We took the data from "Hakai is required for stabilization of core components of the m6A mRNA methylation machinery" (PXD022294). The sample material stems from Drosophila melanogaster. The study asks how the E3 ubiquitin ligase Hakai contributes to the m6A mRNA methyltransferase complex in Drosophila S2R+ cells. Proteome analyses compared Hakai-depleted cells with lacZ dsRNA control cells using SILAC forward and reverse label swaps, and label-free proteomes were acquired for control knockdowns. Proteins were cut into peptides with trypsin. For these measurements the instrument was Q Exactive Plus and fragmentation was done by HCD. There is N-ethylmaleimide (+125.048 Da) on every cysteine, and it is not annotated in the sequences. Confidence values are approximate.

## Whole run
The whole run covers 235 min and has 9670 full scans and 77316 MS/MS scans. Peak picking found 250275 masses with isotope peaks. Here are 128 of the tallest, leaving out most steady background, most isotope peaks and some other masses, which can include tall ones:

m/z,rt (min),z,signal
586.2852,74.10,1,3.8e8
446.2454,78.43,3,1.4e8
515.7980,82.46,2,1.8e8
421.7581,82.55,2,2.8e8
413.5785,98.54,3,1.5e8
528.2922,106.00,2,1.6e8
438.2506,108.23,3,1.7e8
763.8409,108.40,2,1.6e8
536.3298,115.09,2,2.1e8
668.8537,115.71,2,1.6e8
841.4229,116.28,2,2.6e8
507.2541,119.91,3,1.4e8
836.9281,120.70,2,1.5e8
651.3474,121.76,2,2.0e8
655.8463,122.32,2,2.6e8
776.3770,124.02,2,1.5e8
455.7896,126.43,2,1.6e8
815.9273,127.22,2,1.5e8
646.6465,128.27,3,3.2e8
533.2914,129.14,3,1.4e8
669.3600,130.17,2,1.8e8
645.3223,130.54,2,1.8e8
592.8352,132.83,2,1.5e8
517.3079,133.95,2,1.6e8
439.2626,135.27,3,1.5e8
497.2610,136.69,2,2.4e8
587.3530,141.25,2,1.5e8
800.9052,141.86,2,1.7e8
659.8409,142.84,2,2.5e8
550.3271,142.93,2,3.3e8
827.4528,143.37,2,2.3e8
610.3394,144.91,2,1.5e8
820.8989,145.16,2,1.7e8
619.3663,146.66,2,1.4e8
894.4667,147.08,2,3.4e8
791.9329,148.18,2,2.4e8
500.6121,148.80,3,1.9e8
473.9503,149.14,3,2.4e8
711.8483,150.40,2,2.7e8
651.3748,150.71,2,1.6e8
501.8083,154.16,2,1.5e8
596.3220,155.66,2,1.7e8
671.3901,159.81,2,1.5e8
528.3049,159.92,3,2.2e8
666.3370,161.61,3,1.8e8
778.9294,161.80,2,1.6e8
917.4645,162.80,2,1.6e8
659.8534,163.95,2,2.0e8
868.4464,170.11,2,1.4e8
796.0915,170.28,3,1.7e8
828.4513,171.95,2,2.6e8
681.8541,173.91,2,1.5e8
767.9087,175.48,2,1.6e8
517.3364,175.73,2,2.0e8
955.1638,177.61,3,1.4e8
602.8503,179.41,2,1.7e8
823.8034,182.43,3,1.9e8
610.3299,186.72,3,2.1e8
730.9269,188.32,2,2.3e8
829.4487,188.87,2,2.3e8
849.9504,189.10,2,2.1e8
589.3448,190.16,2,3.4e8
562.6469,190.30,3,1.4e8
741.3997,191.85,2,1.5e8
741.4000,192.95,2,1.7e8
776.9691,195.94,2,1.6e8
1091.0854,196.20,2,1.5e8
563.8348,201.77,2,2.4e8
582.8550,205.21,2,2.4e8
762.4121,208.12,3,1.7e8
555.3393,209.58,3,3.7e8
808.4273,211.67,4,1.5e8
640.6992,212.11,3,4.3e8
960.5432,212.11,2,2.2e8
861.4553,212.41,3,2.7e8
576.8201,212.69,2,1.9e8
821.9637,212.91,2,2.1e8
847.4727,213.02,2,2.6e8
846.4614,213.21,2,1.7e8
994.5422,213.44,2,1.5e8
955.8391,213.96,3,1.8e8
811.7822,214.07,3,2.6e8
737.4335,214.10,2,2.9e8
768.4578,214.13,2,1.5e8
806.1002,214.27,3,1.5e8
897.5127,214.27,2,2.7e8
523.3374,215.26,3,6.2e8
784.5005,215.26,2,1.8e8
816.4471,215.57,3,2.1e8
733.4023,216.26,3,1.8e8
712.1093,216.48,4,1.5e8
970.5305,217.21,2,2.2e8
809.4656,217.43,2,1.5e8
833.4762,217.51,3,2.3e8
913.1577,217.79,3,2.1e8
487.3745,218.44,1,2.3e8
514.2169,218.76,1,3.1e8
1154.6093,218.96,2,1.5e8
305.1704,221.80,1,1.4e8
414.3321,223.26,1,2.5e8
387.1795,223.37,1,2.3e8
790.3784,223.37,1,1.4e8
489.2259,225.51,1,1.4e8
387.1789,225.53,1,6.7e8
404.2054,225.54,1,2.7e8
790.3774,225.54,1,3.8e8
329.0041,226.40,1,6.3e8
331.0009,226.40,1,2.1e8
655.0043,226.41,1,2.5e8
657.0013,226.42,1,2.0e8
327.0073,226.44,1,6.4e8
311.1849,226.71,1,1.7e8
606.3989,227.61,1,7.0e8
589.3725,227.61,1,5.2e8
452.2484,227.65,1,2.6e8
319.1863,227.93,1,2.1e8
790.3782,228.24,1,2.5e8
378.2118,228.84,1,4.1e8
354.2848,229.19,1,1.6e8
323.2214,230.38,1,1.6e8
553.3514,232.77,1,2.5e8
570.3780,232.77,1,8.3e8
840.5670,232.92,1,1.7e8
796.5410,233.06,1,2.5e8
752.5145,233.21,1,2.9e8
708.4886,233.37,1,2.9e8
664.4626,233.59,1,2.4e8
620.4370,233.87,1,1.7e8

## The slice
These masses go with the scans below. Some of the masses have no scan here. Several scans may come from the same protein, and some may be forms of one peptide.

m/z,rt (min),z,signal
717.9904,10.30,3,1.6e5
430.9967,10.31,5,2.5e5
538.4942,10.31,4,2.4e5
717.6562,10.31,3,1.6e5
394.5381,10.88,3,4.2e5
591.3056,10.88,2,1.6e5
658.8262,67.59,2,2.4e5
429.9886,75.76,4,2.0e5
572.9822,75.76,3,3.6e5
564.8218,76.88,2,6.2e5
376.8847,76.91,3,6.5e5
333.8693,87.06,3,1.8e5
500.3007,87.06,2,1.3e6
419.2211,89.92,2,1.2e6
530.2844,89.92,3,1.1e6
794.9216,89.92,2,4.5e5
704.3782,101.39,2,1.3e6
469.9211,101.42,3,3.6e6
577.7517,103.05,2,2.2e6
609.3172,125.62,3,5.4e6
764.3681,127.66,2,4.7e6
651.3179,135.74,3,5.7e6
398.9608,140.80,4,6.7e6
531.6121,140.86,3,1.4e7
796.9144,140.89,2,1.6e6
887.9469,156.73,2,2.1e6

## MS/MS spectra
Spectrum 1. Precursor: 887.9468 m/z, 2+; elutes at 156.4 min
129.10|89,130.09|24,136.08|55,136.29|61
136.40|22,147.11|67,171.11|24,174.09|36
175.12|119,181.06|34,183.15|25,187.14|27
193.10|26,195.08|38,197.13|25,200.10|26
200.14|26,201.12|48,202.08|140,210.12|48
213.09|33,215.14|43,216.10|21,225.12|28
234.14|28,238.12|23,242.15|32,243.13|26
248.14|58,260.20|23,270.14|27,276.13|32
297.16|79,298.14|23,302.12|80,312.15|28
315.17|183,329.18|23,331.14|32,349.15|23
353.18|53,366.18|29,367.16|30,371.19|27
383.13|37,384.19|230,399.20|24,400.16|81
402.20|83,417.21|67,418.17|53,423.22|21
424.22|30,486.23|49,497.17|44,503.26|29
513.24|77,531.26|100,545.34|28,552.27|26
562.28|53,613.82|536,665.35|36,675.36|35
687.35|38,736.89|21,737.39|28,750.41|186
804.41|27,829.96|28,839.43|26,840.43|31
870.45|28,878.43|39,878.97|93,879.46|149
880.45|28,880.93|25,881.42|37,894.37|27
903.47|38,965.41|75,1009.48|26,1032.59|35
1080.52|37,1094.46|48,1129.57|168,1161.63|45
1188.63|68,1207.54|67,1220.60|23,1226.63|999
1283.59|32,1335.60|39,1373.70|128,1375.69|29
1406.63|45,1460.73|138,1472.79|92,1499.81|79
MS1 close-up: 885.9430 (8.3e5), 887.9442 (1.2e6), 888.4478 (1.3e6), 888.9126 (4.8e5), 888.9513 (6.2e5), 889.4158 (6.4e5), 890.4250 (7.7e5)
Candidate: NSLSFPPEVEISEQAK
Certainty: confident
Protein: Rho-associated protein kinase (Rok, Q9U779)
Fragment annotation: 1226.63: y11; 613.82: y11 2+; 384.19: b4-H2O; 315.17: b3; 1129.57: y10; 202.08: b2; 1460.73: y13; 1373.70: y12; 531.26: b5-H2O; 129.10: y1-H2O; 402.20: b4; 297.16: b3-H2O; 147.11: y1; 562.28: y5; 201.12: y2-NH3; 215.14: int EI-CO; 687.35: y12 2+; 903.47: y8; 665.35: int PPEVEI; 174.09: a2; 675.36: y6; 225.12: int EI-H2O; 804.41: y7; 552.27: int PPEVE; 200.14: y2-H2O; 200.10: int QA; 243.13: int EI; 130.09: y1-NH3; 329.18: y3-NH3; 298.14: b3-NH3; 423.22: int PPEV

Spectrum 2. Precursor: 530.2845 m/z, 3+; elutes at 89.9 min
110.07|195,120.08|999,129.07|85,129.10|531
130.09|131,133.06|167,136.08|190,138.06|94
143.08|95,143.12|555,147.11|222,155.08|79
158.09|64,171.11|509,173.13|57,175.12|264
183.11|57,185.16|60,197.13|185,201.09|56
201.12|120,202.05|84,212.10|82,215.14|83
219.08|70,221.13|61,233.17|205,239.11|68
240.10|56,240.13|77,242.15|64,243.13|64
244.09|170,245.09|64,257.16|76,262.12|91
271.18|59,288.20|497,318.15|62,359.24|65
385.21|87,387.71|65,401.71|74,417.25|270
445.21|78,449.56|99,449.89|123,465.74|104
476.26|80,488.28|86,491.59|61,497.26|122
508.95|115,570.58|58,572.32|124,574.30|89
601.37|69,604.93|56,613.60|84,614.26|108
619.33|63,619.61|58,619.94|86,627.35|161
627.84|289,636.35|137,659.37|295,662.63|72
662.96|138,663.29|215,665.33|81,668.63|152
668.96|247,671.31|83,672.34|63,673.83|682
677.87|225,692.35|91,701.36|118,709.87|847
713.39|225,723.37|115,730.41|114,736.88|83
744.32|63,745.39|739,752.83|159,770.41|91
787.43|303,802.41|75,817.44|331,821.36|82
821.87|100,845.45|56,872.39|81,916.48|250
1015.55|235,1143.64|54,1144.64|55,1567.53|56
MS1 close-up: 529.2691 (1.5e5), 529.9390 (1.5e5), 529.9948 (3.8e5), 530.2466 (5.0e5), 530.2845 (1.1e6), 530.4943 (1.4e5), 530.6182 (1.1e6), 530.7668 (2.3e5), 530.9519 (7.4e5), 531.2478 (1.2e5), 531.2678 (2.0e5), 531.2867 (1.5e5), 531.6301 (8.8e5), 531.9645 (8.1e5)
Candidate: VAM(ox)QKVEQEIELR
Certainty: confident
Protein: Rho-associated protein kinase (Rok, Q9U779)
Fragment annotation: 709.87: y11 2+; 745.39: y12 2+; 143.12: a2; 171.11: b2; 288.20: y2; 787.43: y6; 659.37: y5; 627.84: y10-NH3 2+; 417.25: y3; 175.12: y1; 916.48: y7; 1015.55: y8; 713.39: y12-CH4SO 2+; 677.87: y11-CH4SO 2+; 627.35: y10-H2O 2+; 636.35: y10 2+; 572.32: y9 2+; 497.26: y12 3+; 701.36: y11-NH3 2+; 508.95: prec-CH4SO 3+; 465.74: b8 2+; 770.41: y6-NH3; 574.30: b5; 385.21: y6-H2O 2+; 736.88: y12-NH3 2+; 215.14: int EI-CO; 257.16: int QK; 802.41: b7; 401.71: b7 2+; 219.08: int AM(ox); 158.09: y1-NH3; 243.13: int EI; 318.15: b3; 271.18: y2-NH3; 1144.64: y9 isotope; 1143.64: y9

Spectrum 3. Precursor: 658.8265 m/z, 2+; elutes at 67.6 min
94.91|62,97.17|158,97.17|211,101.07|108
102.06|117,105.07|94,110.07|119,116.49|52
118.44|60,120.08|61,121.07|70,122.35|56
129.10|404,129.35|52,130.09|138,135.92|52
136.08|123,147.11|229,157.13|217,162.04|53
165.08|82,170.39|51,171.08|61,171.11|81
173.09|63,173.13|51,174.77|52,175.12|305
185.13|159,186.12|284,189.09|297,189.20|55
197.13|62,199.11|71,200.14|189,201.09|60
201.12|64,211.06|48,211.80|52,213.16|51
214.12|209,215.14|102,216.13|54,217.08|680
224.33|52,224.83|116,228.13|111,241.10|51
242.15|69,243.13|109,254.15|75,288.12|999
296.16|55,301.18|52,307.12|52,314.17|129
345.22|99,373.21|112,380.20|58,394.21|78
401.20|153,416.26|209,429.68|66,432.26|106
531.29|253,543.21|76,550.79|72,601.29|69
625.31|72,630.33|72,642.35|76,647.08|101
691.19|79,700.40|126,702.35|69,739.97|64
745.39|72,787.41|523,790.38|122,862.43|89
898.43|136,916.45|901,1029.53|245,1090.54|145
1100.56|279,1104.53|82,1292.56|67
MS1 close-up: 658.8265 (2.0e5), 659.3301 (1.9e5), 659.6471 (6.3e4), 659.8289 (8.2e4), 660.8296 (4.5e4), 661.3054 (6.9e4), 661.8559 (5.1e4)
Candidate: SEALEQQDAGLR
Certainty: confident
Protein: Rho-associated protein kinase (Rok, Q9U779)
Fragment annotation: 288.12: b3; 916.45: y8; 217.08: b2; 787.41: y7; 175.12: y1; 189.09: a2; 1100.56: y10; 531.29: y5; 1029.53: y9; 157.13: int AL-CO; 416.26: y4; 185.13: int AL; 401.20: b4; 898.43: y8-H2O; 314.17: int EAL; 102.06: imm(E); 373.21: a4; 243.13: int LE; 101.07: imm(Q); 215.14: int LE-CO; 345.22: y3; 171.11: int GL; 394.21: y7 2+; 550.79: y10 2+; 242.15: int AGL; 173.09: int EA-CO; 201.09: int EA; 296.16: int EAL-H2O

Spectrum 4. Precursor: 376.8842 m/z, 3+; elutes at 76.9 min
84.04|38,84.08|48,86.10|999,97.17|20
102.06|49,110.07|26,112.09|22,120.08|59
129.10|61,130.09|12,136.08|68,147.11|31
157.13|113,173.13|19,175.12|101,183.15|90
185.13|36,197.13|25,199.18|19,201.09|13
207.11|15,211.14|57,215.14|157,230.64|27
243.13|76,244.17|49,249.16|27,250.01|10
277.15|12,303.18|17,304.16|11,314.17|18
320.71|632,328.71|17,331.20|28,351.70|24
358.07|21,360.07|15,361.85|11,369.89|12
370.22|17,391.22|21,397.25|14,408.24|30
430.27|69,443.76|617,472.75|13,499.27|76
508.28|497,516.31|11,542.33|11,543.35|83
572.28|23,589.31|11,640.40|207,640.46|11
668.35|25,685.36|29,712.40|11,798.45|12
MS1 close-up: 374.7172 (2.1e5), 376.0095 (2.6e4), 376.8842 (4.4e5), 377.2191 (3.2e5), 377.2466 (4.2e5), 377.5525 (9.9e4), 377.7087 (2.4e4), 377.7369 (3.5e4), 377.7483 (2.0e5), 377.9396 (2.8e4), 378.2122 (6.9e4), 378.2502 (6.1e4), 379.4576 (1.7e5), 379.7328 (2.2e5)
Candidate: LEALLERER
Certainty: confident
Protein: Rho-associated protein kinase (Rok, Q9U779)
Fragment annotation: 86.10: imm(L/I); 443.76: y7 2+; 508.28: y8 2+; 215.14: a2; 157.13: int AL-CO; 175.12: y1; 243.13: b2; 499.27: y8-H2O 2+; 102.06: imm(E); 84.04: imm(E-H2O); 185.13: int AL; 408.24: y6 2+; 685.36: y5-NH3; 230.64: y3 2+; 351.70: y5 2+; 572.28: y4-NH3; 112.09: imm(R-NH3); 314.17: b3; 201.09: int EA; 798.45: y6-NH3; 304.16: y2; 589.31: y4

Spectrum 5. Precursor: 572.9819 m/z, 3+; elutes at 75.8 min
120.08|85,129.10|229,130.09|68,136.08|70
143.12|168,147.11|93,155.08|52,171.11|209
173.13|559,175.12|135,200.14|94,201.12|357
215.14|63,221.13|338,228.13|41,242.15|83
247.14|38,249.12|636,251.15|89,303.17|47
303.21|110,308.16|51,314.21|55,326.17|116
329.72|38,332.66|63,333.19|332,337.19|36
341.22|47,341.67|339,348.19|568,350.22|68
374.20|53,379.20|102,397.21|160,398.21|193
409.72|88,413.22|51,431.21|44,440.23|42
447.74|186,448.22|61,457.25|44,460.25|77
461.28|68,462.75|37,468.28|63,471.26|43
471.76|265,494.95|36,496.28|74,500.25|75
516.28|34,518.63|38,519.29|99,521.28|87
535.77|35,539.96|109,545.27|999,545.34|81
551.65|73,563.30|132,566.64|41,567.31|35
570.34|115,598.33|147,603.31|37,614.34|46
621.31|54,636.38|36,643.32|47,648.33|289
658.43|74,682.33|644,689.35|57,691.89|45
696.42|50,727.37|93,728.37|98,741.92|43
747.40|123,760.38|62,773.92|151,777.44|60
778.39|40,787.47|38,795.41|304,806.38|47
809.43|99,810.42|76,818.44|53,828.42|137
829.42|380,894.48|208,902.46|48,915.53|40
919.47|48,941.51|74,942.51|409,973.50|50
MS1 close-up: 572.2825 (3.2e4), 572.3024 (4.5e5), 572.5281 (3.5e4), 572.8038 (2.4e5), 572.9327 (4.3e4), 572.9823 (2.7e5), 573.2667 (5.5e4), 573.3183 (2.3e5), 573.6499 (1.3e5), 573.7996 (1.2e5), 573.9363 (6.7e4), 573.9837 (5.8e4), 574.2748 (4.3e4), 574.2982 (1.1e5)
Against scan 2, this peptide measures about 128.09 Da heavier. The peaks in common include scan 2's b2. Shifted by that mass, divided by the ion's charge: that scan's y1 to 303.21 (y2 here), y3 to 545.34 (y4 here), y5 to 787.47 (y6 here), y6 to 915.53 (y7 here), y9 2+ to 636.38 (y10 2+ here).
Candidate: VAM(ox)QKVEQEIELRK
Certainty: probable
Protein: Rho-associated protein kinase (Rok, Q9U779)
Fragment annotation: 129.10: y1-H2O; 171.11: b2; 143.12: a2; 773.92: y12 2+; 303.21: y2; 539.96: y13 3+; 809.43: y13 2+; 200.14: y3-NH3 2+; 147.11: y1; 545.34: y4; 658.43: y5; 551.65: prec-CH4SO 3+; 130.09: y1-NH3; 777.44: y13-CH4SO 2+; 691.89: y11-NH3 2+; 741.92: y12-CH4SO 2+; 915.53: y7; 787.47: y6; 329.72: y5 2+; 337.19: b6 2+; 636.38: y10 2+; 567.31: prec-NH3 3+; 516.28: y12 3+
Probably co-isolated: TFVIHPDTGR, charge 2, m/z 571.80; its peaks: 175.12: y1; 249.12: b2; 333.19: y3; 348.19: b3; 448.22: y4; 461.28: b4; 545.27: y5; 598.33: b5; 682.33: y6; 795.41: y7; 810.42: b7; 894.48: y8

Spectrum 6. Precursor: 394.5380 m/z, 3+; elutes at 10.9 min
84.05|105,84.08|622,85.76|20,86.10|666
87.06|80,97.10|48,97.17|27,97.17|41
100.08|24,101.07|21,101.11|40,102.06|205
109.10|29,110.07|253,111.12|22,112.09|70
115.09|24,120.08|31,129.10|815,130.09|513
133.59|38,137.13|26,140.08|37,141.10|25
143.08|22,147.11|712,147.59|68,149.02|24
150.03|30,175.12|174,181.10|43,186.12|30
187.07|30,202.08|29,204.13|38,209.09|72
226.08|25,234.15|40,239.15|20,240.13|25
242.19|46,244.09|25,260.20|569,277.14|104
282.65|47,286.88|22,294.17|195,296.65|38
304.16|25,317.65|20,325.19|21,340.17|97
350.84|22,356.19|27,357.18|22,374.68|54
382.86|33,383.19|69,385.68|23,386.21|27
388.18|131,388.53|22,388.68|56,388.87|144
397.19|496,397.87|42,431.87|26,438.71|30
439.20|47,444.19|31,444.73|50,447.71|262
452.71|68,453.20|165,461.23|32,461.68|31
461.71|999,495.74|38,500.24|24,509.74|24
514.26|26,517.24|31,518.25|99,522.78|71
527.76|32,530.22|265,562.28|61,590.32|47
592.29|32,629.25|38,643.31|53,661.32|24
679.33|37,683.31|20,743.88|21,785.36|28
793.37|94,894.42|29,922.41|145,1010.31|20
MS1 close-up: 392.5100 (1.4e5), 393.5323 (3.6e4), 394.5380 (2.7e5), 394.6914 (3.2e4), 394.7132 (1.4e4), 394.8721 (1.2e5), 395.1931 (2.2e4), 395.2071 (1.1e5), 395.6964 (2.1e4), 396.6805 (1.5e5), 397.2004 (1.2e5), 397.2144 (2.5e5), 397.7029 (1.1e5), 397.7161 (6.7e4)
Candidate: HRPSNSNELK
Certainty: confident
Protein: Rho-associated protein kinase (Rok, Q9U779)
Fragment annotation: 461.71: b8 2+; 129.10: y1-H2O; 147.11: y1; 86.10: imm(L/I); 84.08: imm(K-NH3); 260.20: y2; 130.09: y1-NH3; 397.19: b7 2+; 110.07: imm(H); 102.06: imm(E); 294.17: b2; 453.20: b8-NH3 2+; 922.41: b8; 388.87: prec-NH3 3+; 388.18: b7-H2O 2+; 84.05: imm(E-H2O); 277.14: b2-NH3; 518.25: b9 2+; 340.17: b6 2+; 793.37: b7; 87.06: imm(N); 522.78: y9 2+; 112.09: imm(R-NH3); 147.59: b2 2+; 452.71: b8-H2O 2+; 388.68: b7-NH3 2+; 444.73: y8 2+; 590.32: y5; 242.19: y2-H2O; 101.11: imm(K); 296.65: b5 2+; 629.25: int PSNSNE; 679.33: b6; 592.29: b5; 461.23: b4-NH3; 894.42: a8; 202.08: int SN; 514.26: y9-NH3 2+; 226.08: int NE-H2O; 244.09: int NE; 509.74: b9-NH3 2+; 661.32: b6-H2O; 357.18: int NEL; 388.53: prec-H2O 3+

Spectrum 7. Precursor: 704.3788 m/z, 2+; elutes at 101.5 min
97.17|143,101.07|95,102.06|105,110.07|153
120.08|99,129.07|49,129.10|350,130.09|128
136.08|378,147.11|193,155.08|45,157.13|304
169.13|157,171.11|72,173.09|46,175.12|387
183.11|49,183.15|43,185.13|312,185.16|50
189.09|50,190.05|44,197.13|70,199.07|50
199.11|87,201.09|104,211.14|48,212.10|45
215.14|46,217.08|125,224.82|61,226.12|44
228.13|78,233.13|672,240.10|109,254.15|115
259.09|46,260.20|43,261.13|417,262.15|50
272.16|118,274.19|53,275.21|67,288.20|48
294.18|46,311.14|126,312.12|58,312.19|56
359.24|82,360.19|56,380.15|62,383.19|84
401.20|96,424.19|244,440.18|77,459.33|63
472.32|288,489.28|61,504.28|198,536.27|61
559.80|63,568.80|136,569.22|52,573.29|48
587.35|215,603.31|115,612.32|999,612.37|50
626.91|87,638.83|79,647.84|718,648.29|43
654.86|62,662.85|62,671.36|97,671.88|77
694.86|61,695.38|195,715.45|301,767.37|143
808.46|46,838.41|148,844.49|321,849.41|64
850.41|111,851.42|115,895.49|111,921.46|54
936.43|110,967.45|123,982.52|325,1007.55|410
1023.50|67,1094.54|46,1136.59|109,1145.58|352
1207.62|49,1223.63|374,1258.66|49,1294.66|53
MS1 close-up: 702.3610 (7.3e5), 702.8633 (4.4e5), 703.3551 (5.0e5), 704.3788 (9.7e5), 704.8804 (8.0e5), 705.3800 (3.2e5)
Candidate: IASEYEKDLALR
Certainty: confident
Protein: Rho-associated protein kinase (Rok, Q9U779)
Fragment annotation: 612.32: y10 2+; 647.84: y11 2+; 1007.55: y8; 175.12: y1; 136.08: imm(Y); 1223.63: y10; 844.49: y7; 185.13: b2; 157.13: a2; 715.45: y6; 472.32: y4; 587.35: y5; 504.28: y8 2+; 695.38: prec-H2O 2+; 568.80: y9 2+; 217.08: int SE; 272.16: b3; 254.15: b3-H2O; 603.31: y10-H2O 2+; 936.43: b8; 1136.59: y9; 102.06: imm(E); 401.20: b4; 383.19: b4-H2O; 359.24: y3; 638.83: y11-H2O 2+; 559.80: y9-H2O 2+; 380.15: int SEY; 1294.66: y11; 189.09: int SE-CO; 199.07: int SE-H2O; 288.20: y2

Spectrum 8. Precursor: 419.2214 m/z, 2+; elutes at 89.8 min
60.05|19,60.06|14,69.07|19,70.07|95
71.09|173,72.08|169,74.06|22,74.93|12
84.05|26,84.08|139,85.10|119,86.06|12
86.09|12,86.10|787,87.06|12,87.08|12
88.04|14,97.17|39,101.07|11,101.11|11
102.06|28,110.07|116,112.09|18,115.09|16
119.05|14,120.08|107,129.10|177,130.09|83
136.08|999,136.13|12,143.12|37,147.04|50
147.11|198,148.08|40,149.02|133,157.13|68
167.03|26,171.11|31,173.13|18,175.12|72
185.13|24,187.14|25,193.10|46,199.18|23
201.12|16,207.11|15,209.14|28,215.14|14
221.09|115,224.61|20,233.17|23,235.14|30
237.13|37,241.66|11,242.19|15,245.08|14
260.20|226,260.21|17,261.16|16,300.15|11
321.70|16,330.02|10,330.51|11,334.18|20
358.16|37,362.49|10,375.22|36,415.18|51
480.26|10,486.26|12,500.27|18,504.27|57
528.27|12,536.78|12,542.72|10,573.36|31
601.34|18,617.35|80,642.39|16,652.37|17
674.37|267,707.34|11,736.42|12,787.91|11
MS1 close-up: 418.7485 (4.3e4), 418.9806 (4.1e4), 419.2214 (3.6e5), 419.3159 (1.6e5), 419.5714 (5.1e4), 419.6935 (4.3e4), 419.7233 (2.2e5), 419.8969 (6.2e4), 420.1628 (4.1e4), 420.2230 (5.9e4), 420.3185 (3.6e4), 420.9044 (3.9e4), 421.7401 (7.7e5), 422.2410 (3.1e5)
Candidate: YGIEDIK
Certainty: confident
Protein: Rho-associated protein kinase (Rok, Q9U779)
Fragment annotation: 136.08: imm(Y); 86.10: imm(L/I); 674.37: y6; 260.20: y2; 147.11: y1; 129.10: y1-H2O; 84.08: imm(K-NH3); 221.09: b2; 130.09: y1-NH3; 617.35: y5; 504.27: y4; 415.18: int GIED; 193.10: a2; 143.12: int GI-CO; 358.16: int IED; 375.22: y3; 171.11: int GI; 102.06: imm(E); 84.05: imm(E-H2O); 334.18: b3; 242.19: y2-H2O; 88.04: imm(D); 245.08: int ED; 486.26: y4-H2O; 101.11: imm(K); 300.15: int GIE

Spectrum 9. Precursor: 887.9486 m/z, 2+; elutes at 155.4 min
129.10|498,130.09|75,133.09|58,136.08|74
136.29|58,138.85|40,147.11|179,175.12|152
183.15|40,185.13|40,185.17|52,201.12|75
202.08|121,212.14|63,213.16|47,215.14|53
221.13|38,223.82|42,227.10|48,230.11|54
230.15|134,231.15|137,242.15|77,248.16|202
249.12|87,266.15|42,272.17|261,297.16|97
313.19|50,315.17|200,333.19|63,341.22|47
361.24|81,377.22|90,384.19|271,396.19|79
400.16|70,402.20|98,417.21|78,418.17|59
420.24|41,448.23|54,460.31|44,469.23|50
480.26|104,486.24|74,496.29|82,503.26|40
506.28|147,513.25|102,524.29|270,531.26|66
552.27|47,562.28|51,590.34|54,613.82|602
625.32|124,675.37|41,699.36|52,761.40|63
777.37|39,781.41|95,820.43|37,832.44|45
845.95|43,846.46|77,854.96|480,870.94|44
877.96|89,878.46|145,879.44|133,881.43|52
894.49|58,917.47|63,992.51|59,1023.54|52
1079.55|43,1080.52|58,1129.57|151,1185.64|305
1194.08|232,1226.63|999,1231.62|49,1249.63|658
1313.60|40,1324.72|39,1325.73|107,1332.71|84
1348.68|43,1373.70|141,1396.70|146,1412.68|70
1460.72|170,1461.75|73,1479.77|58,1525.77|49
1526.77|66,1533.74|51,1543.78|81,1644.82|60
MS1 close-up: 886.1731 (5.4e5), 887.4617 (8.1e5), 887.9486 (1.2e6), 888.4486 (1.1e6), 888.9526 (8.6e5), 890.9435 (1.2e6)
Same precursor as scan 1. Recurring here: scan 1's y1, y5, y6, y10, y11, y11 2+, y12 and y13.
Candidate: NSLSFPPEVEISEQAK
Certainty: confident
Protein: Rho-associated protein kinase (Rok, Q9U779)
Fragment annotation: 1226.63: y11; 613.82: y11 2+; 129.10: y1-H2O; 384.19: b4-H2O; 315.17: b3; 147.11: y1; 1460.72: y13; 1129.57: y10; 1373.70: y12; 202.08: b2; 402.20: b4; 297.16: b3-H2O; 201.12: y2-NH3; 130.09: y1-NH3; 531.26: b5-H2O; 562.28: y5; 552.27: int PPEVE; 675.37: y6

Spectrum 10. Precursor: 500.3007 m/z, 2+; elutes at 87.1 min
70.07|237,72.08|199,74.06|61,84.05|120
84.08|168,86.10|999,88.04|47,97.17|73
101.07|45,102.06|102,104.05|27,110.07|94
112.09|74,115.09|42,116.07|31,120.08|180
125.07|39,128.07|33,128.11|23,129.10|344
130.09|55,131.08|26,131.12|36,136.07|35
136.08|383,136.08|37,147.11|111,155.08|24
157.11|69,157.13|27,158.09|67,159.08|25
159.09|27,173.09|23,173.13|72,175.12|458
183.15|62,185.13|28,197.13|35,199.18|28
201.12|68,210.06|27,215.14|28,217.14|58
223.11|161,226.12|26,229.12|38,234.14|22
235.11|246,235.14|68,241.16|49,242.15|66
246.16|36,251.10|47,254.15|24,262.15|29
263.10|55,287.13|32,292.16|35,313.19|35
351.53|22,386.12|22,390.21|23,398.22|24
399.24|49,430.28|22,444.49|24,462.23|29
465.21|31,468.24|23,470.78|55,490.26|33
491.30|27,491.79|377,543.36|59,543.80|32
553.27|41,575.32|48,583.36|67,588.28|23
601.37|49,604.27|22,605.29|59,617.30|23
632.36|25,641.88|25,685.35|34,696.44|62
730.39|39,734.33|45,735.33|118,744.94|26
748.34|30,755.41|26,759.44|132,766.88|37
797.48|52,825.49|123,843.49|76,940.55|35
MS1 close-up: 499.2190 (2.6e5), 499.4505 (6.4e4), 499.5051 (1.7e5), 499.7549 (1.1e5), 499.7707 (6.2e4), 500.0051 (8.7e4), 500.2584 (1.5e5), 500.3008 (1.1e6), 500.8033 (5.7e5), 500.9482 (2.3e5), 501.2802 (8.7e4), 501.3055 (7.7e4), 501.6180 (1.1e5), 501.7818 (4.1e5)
Candidate: RLEALLER
Certainty: probable
Protein: Rho-associated protein kinase (Rok, Q9U779)
Fragment annotation: 86.10: imm(L/I); 175.12: y1; 491.79: prec-NH3 2+; 825.49: b7; 84.05: imm(E-H2O); 102.06: imm(E); 843.49: y7; 112.09: imm(R-NH3); 157.11: y1-H2O; 583.36: b5; 158.09: y1-NH3; 696.44: b6; 399.24: b3; 601.37: y5; 287.13: y2-NH3; 491.30: prec-H2O 2+

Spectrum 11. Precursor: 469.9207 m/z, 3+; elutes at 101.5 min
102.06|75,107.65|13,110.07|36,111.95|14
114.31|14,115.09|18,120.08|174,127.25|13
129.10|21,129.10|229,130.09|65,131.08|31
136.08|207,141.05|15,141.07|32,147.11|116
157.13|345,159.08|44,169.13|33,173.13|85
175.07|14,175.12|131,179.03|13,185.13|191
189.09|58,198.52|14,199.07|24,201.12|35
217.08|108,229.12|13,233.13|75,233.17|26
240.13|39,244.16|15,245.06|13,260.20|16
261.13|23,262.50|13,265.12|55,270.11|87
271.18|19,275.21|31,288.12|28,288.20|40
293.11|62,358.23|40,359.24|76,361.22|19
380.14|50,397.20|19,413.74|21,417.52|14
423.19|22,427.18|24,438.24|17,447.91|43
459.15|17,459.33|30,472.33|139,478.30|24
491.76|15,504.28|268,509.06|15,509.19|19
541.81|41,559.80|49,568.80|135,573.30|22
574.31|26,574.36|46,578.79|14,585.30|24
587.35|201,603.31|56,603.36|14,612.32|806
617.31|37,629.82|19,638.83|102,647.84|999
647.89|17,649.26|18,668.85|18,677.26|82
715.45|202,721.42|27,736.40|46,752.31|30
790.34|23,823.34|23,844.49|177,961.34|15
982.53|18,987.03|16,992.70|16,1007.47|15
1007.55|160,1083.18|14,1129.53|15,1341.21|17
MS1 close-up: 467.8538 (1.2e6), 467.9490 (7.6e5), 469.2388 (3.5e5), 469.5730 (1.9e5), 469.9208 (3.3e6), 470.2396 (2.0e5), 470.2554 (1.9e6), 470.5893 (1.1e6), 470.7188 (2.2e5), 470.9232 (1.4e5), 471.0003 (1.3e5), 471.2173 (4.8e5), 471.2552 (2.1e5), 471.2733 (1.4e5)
The same neutral mass as scan 7, in a different charge state and at about the same time. Shared peaks include scan 7's y5, y6, y7, y8, y8 2+, y9 2+, y10 2+ and y11 2+.
Candidate: IASEYEKDLALR
Certainty: confident
Protein: Rho-associated protein kinase (Rok, Q9U779)
Fragment annotation: 647.84: y11 2+; 612.32: y10 2+; 157.13: a2; 504.28: y8 2+; 136.08: imm(Y); 715.45: y6; 587.35: y5; 185.13: b2; 844.49: y7; 1007.55: y8; 472.33: y4; 568.80: y9 2+; 175.12: y1; 217.08: int SE; 638.83: y11-H2O 2+; 270.11: int ASE-H2O; 359.24: y3; 102.06: imm(E); 293.11: int EY; 189.09: int SE-CO; 603.31: y10-H2O 2+; 265.12: int EY-CO; 380.14: int SEY; 559.80: y9-H2O 2+; 159.08: int AS; 288.20: y2; 358.23: y6 2+; 201.12: int DL-CO; 141.07: int AS-H2O; 131.08: int AS-CO; 288.12: int ASE; 199.07: int SE-H2O; 413.74: y7-H2O 2+; 271.18: y2-NH3; 509.19: int SEYE; 244.16: a3; 229.12: int DL

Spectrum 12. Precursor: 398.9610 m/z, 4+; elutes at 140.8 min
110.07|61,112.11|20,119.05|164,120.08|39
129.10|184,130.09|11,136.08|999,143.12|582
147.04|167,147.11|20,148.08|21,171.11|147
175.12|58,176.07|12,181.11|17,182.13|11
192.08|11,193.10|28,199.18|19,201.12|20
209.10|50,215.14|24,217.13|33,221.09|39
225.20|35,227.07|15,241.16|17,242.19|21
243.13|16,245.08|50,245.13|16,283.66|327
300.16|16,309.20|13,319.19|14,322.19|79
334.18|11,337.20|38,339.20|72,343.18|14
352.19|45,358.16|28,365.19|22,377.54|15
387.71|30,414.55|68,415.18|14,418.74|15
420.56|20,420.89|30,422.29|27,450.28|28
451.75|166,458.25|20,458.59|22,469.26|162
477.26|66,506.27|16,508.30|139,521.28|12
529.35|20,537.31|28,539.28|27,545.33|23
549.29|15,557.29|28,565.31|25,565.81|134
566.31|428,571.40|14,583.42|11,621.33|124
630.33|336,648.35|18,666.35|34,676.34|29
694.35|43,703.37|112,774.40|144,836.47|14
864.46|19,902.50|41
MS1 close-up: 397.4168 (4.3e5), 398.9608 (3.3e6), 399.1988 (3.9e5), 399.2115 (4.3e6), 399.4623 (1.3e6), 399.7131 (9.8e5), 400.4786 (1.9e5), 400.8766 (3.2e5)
Compared with scan 8, the neutral mass is about 755.39 Da heavier. Shared peaks include that scan's b2 and b3. Moved by the same mass: scan 8's y1 to 902.50 (y7 here).
Candidate: YGIEDIKAHPFFR
Certainty: confident
Protein: Rho-associated protein kinase (Rok, Q9U779)
Fragment annotation: 136.08: imm(Y); 143.12: int GI-CO; 566.31: y4; 630.33: y10 2+; 283.66: y4 2+; 451.75: y7 2+; 469.26: y3; 171.11: int GI; 774.40: y6; 508.30: y8 2+; 565.81: y9 2+; 621.33: y10-H2O 2+; 703.37: y5; 322.19: y2; 339.20: y8 3+; 477.26: y12 3+; 110.07: imm(H); 175.12: y1; 209.10: int AH; 245.08: int ED; 352.19: y5 2+; 902.50: y7; 120.08: imm(F); 221.09: b2; 337.20: int KAH; 217.13: int PF-CO; 387.71: y6 2+; 420.89: y10 3+ isotope; 450.28: int IKAH; 358.16: int IED; 557.29: y9-NH3 2+; 193.10: a2; 215.14: int IE-CO; 458.59: y11 3+ isotope; 242.19: int IK; 420.56: y10 3+; 458.25: y11 3+; 181.11: int AH-CO; 245.13: int PF; 243.13: int IE; 300.16: int GIE; 377.54: y9 3+; 549.29: y4-NH3; 227.07: int ED-H2O; 415.18: int GIED; 343.18: b9 3+; 334.18: b3

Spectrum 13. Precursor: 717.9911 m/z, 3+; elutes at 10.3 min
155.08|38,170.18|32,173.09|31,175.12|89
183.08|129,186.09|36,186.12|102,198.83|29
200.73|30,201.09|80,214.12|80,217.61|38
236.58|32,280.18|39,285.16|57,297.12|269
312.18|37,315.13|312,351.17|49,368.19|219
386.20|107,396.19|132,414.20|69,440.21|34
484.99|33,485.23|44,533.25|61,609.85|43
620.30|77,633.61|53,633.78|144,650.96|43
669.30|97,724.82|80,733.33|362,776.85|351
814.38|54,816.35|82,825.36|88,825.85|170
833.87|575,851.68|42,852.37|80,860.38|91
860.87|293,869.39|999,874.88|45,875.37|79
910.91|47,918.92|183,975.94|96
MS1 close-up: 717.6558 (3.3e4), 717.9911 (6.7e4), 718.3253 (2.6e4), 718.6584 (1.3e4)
Candidate: EANVANSGAASNNHGHGHNHR picked at isotope +1
Certainty: confident
Protein: Rho-associated protein kinase (Rok, Q9U779)
Fragment annotation: 869.39: y17 2+; 833.87: y16 2+; 733.33: y14 2+; 776.85: y15 2+; 315.13: b3; 860.87: y17-NH3 2+; 297.12: b3-H2O; 918.92: y18 2+; 825.85: y16-NH3 2+ isotope; 633.78: y11 2+; 396.19: b4-H2O; 183.08: b2-H2O; 386.20: a4; 186.12: int NV-CO; 975.94: y19 2+; 860.38: y17-H2O 2+; 175.12: y1; 825.36: y16-NH3 2+; 201.09: b2; 724.82: y14-NH3 2+; 214.12: int NV; 620.30: y5; 414.20: b4; 533.25: y9 2+; 285.16: int ANV; 485.23: b5; 650.96: y19 3+; 312.18: y2; 186.09: int AN; 173.09: a2

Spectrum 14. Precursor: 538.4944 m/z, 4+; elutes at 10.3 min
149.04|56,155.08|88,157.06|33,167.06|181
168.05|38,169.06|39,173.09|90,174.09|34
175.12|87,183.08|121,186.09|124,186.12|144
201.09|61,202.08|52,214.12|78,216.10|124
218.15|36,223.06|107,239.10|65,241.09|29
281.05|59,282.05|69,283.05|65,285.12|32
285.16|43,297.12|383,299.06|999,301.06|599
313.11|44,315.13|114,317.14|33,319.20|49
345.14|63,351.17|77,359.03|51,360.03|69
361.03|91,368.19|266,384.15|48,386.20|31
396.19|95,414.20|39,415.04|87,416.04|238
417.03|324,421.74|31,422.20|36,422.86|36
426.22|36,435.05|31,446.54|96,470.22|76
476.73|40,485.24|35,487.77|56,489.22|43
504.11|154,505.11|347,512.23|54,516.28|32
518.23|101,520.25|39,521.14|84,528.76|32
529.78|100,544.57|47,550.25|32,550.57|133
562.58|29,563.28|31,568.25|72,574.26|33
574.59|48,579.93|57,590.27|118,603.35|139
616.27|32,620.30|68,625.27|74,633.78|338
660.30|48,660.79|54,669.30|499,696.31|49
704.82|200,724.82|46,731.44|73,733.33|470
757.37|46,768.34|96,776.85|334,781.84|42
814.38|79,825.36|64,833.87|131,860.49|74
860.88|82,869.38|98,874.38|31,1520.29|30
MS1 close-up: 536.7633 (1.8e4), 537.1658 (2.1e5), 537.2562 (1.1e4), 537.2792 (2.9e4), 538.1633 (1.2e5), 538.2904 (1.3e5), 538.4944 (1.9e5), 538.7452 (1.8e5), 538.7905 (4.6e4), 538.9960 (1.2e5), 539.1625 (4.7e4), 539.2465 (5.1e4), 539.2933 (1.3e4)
Candidate: EANVANSGAASNNHGHGHNHR
Certainty: confident
Protein: Rho-associated protein kinase (Rok, Q9U779)
Fragment annotation: 669.30: b14 2+; 733.33: y14 2+; 297.12: b3-H2O; 633.78: y11 2+; 776.85: y15 2+; 704.82: y13 2+; 186.12: int NV-CO; 833.87: y16 2+; 216.10: int SGA; 186.09: int AN; 183.08: b2-H2O; 590.27: y10 2+; 315.13: b3; 518.23: y15 3+; 869.38: y17 2+; 768.34: y15-NH3 2+; 446.54: y12 3+; 396.19: b4-H2O; 173.09: a2; 175.12: y1; 860.88: y17-NH3 2+; 214.12: int NV; 470.22: y13 3+; 625.27: y11-NH3 2+; 620.30: y5; 825.36: y16-NH3 2+; 201.09: b2; 579.93: y17 3+; 202.08: int NS; 696.31: y13-NH3 2+; 660.30: b14-H2O 2+; 724.82: y14-NH3 2+; 757.37: y6; 489.22: y14 3+; 285.16: int ANV; 414.20: b4; 422.86: y11 3+; 426.22: y3; 485.24: b5; 174.09: int NS-CO; 386.20: a4; 563.28: y4

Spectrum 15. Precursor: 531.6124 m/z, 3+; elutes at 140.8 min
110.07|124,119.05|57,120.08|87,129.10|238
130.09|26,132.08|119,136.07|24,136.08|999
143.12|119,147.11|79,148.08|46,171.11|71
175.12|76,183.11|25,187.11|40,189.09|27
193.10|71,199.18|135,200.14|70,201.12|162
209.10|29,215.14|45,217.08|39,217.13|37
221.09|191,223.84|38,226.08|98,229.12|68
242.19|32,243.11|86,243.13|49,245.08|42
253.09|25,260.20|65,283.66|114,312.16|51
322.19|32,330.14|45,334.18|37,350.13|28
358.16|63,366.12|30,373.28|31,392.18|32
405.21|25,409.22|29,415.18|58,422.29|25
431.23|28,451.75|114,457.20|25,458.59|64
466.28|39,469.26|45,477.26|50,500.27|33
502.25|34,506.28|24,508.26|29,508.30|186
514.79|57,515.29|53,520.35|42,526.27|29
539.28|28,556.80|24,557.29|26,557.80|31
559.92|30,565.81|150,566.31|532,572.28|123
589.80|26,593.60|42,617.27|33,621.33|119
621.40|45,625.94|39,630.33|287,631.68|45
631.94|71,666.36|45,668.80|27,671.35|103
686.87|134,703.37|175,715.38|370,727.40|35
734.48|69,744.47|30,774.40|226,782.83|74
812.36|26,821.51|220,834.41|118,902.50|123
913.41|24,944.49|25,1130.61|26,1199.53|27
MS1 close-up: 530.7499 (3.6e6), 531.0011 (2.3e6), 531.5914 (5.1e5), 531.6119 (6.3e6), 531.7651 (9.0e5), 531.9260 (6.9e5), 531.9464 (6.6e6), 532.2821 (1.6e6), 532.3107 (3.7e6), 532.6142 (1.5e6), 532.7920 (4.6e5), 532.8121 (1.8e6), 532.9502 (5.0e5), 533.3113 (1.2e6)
The same neutral mass as scan 12, in a different charge state and at about the same time. The peaks in common include that scan's y5, y6, y7, y7 2+, y8 2+, y9 2+, y10 2+ and y12 3+.
Candidate: YGIEDIKAHPFFR
Certainty: confident
Protein: Rho-associated protein kinase (Rok, Q9U779)
Fragment annotation: 136.08: imm(Y); 566.31: y4; 715.38: y12 2+; 630.33: y10 2+; 774.40: y6; 221.09: b2; 508.30: y8 2+; 703.37: y5; 201.12: int DI-CO; 565.81: y9 2+; 686.87: y11 2+; 110.07: imm(H); 902.50: y7; 621.33: y10-H2O 2+; 143.12: int GI-CO; 283.66: y4 2+; 451.75: y7 2+; 120.08: imm(F); 175.12: y1; 193.10: a2; 171.11: int GI; 200.14: int KA; 229.12: int DI; 358.16: int IED; 415.18: int GIED; 477.26: y12 3+; 243.13: int IE; 215.14: int IE-CO; 469.26: y3; 245.08: int ED; 217.08: int ED-CO; 334.18: b3; 322.19: y2; 242.19: int IK; 557.80: y9-NH3 2+ isotope; 209.10: int AH; 557.29: y9-NH3 2+; 1130.61: y9; 556.80: y9-H2O 2+
Probably co-isolated: NQSLTFLIK, charge 2, m/z 532.31; its peaks: 147.11: y1; 243.11: b2; 260.20: y2; 330.14: b3; 373.28: y3; 520.35: y4; 621.40: y5; 734.48: y6; 821.51: y7

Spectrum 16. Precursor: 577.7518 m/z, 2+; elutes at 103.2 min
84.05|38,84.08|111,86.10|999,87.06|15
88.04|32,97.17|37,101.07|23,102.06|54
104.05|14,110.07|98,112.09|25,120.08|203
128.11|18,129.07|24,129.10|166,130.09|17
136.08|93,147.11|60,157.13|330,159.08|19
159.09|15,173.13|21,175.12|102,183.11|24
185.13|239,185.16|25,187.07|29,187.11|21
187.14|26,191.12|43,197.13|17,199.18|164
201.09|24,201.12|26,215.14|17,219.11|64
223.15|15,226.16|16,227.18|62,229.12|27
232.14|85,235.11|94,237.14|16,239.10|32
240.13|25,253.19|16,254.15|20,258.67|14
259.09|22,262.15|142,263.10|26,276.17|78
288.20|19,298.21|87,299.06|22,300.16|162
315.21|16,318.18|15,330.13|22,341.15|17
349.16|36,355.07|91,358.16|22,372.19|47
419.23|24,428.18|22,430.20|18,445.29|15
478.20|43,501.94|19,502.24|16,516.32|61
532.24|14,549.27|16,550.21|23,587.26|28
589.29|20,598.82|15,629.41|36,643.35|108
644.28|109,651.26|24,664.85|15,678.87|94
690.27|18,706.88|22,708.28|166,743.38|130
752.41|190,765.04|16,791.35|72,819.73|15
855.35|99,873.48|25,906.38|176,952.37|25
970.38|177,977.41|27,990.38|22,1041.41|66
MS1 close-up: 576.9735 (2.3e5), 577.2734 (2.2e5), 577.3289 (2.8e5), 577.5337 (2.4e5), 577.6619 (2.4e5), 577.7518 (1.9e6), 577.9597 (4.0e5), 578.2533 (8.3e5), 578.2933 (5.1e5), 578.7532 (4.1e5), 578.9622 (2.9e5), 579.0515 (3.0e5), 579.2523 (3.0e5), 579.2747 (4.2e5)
Candidate: LADFGTCM(ox)R
Certainty: confident
Protein: Rho-associated protein kinase (Rok, Q9U779)
Fragment annotation: 86.10: imm(L/I); 157.13: a2; 185.13: b2; 120.08: imm(F); 970.38: y7; 906.38: y7-CH4SO; 708.28: y5; 300.16: b3; 644.28: y5-CH4SO; 175.12: y1; 855.35: y6; 235.11: int DF-CO; 791.35: y6-CH4SO; 1041.41: y8; 88.04: imm(D); 187.07: int AD; 587.26: y4-CH4SO; 977.41: y8-CH4SO; 263.10: int DF; 112.09: imm(R-NH3); 952.37: y7-H2O; 651.26: y4; 550.21: y3; 428.18: y6 2+; 159.08: int GT; 690.27: y5-H2O; 104.05: imm(M)

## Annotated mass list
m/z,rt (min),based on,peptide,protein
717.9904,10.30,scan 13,EANVANSGAASNNHGHGHNHR picked at isotope +1,Rok
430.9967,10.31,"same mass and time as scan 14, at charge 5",EANVANSGAASNNHGHGHNHR,Rok
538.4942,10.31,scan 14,EANVANSGAASNNHGHGHNHR,Rok
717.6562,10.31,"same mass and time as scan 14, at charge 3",EANVANSGAASNNHGHGHNHR,Rok
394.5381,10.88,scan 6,HRPSNSNELK,Rok
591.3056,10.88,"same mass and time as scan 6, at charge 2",HRPSNSNELK,Rok
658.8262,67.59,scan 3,SEALEQQDAGLR,Rok
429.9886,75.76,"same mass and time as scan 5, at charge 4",VAM(ox)QKVEQEIELRK,Rok
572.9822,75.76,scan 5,VAM(ox)QKVEQEIELRK,Rok
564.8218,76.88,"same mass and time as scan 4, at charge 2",LEALLERER,Rok
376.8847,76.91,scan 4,LEALLERER,Rok
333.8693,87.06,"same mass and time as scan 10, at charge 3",RLEALLER,Rok
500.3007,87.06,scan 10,RLEALLER,Rok
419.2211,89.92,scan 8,YGIEDIK,Rok
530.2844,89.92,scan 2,VAM(ox)QKVEQEIELR,Rok
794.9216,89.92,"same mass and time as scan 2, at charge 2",VAM(ox)QKVEQEIELR,Rok
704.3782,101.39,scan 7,IASEYEKDLALR,Rok
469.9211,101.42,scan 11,IASEYEKDLALR,Rok
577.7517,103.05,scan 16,LADFGTCM(ox)R,Rok
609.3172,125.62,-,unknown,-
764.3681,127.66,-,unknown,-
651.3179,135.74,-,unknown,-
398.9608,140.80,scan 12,YGIEDIKAHPFFR,Rok
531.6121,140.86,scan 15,YGIEDIKAHPFFR,Rok
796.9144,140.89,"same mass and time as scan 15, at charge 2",YGIEDIKAHPFFR,Rok
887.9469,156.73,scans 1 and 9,NSLSFPPEVEISEQAK,Rok

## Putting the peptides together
- Scans 1, 2, 3, 4, 5, 6, 7, 8, 9, 10, 11, 12, 13, 14, 15 and 16: 12 peptides of Rho-associated protein kinase (Rok, Q9U779). These scans cover residues 225-233, 306-321, 338-350, 428-468, 471-482, 498-509 and 515-528 of its 1390 residues.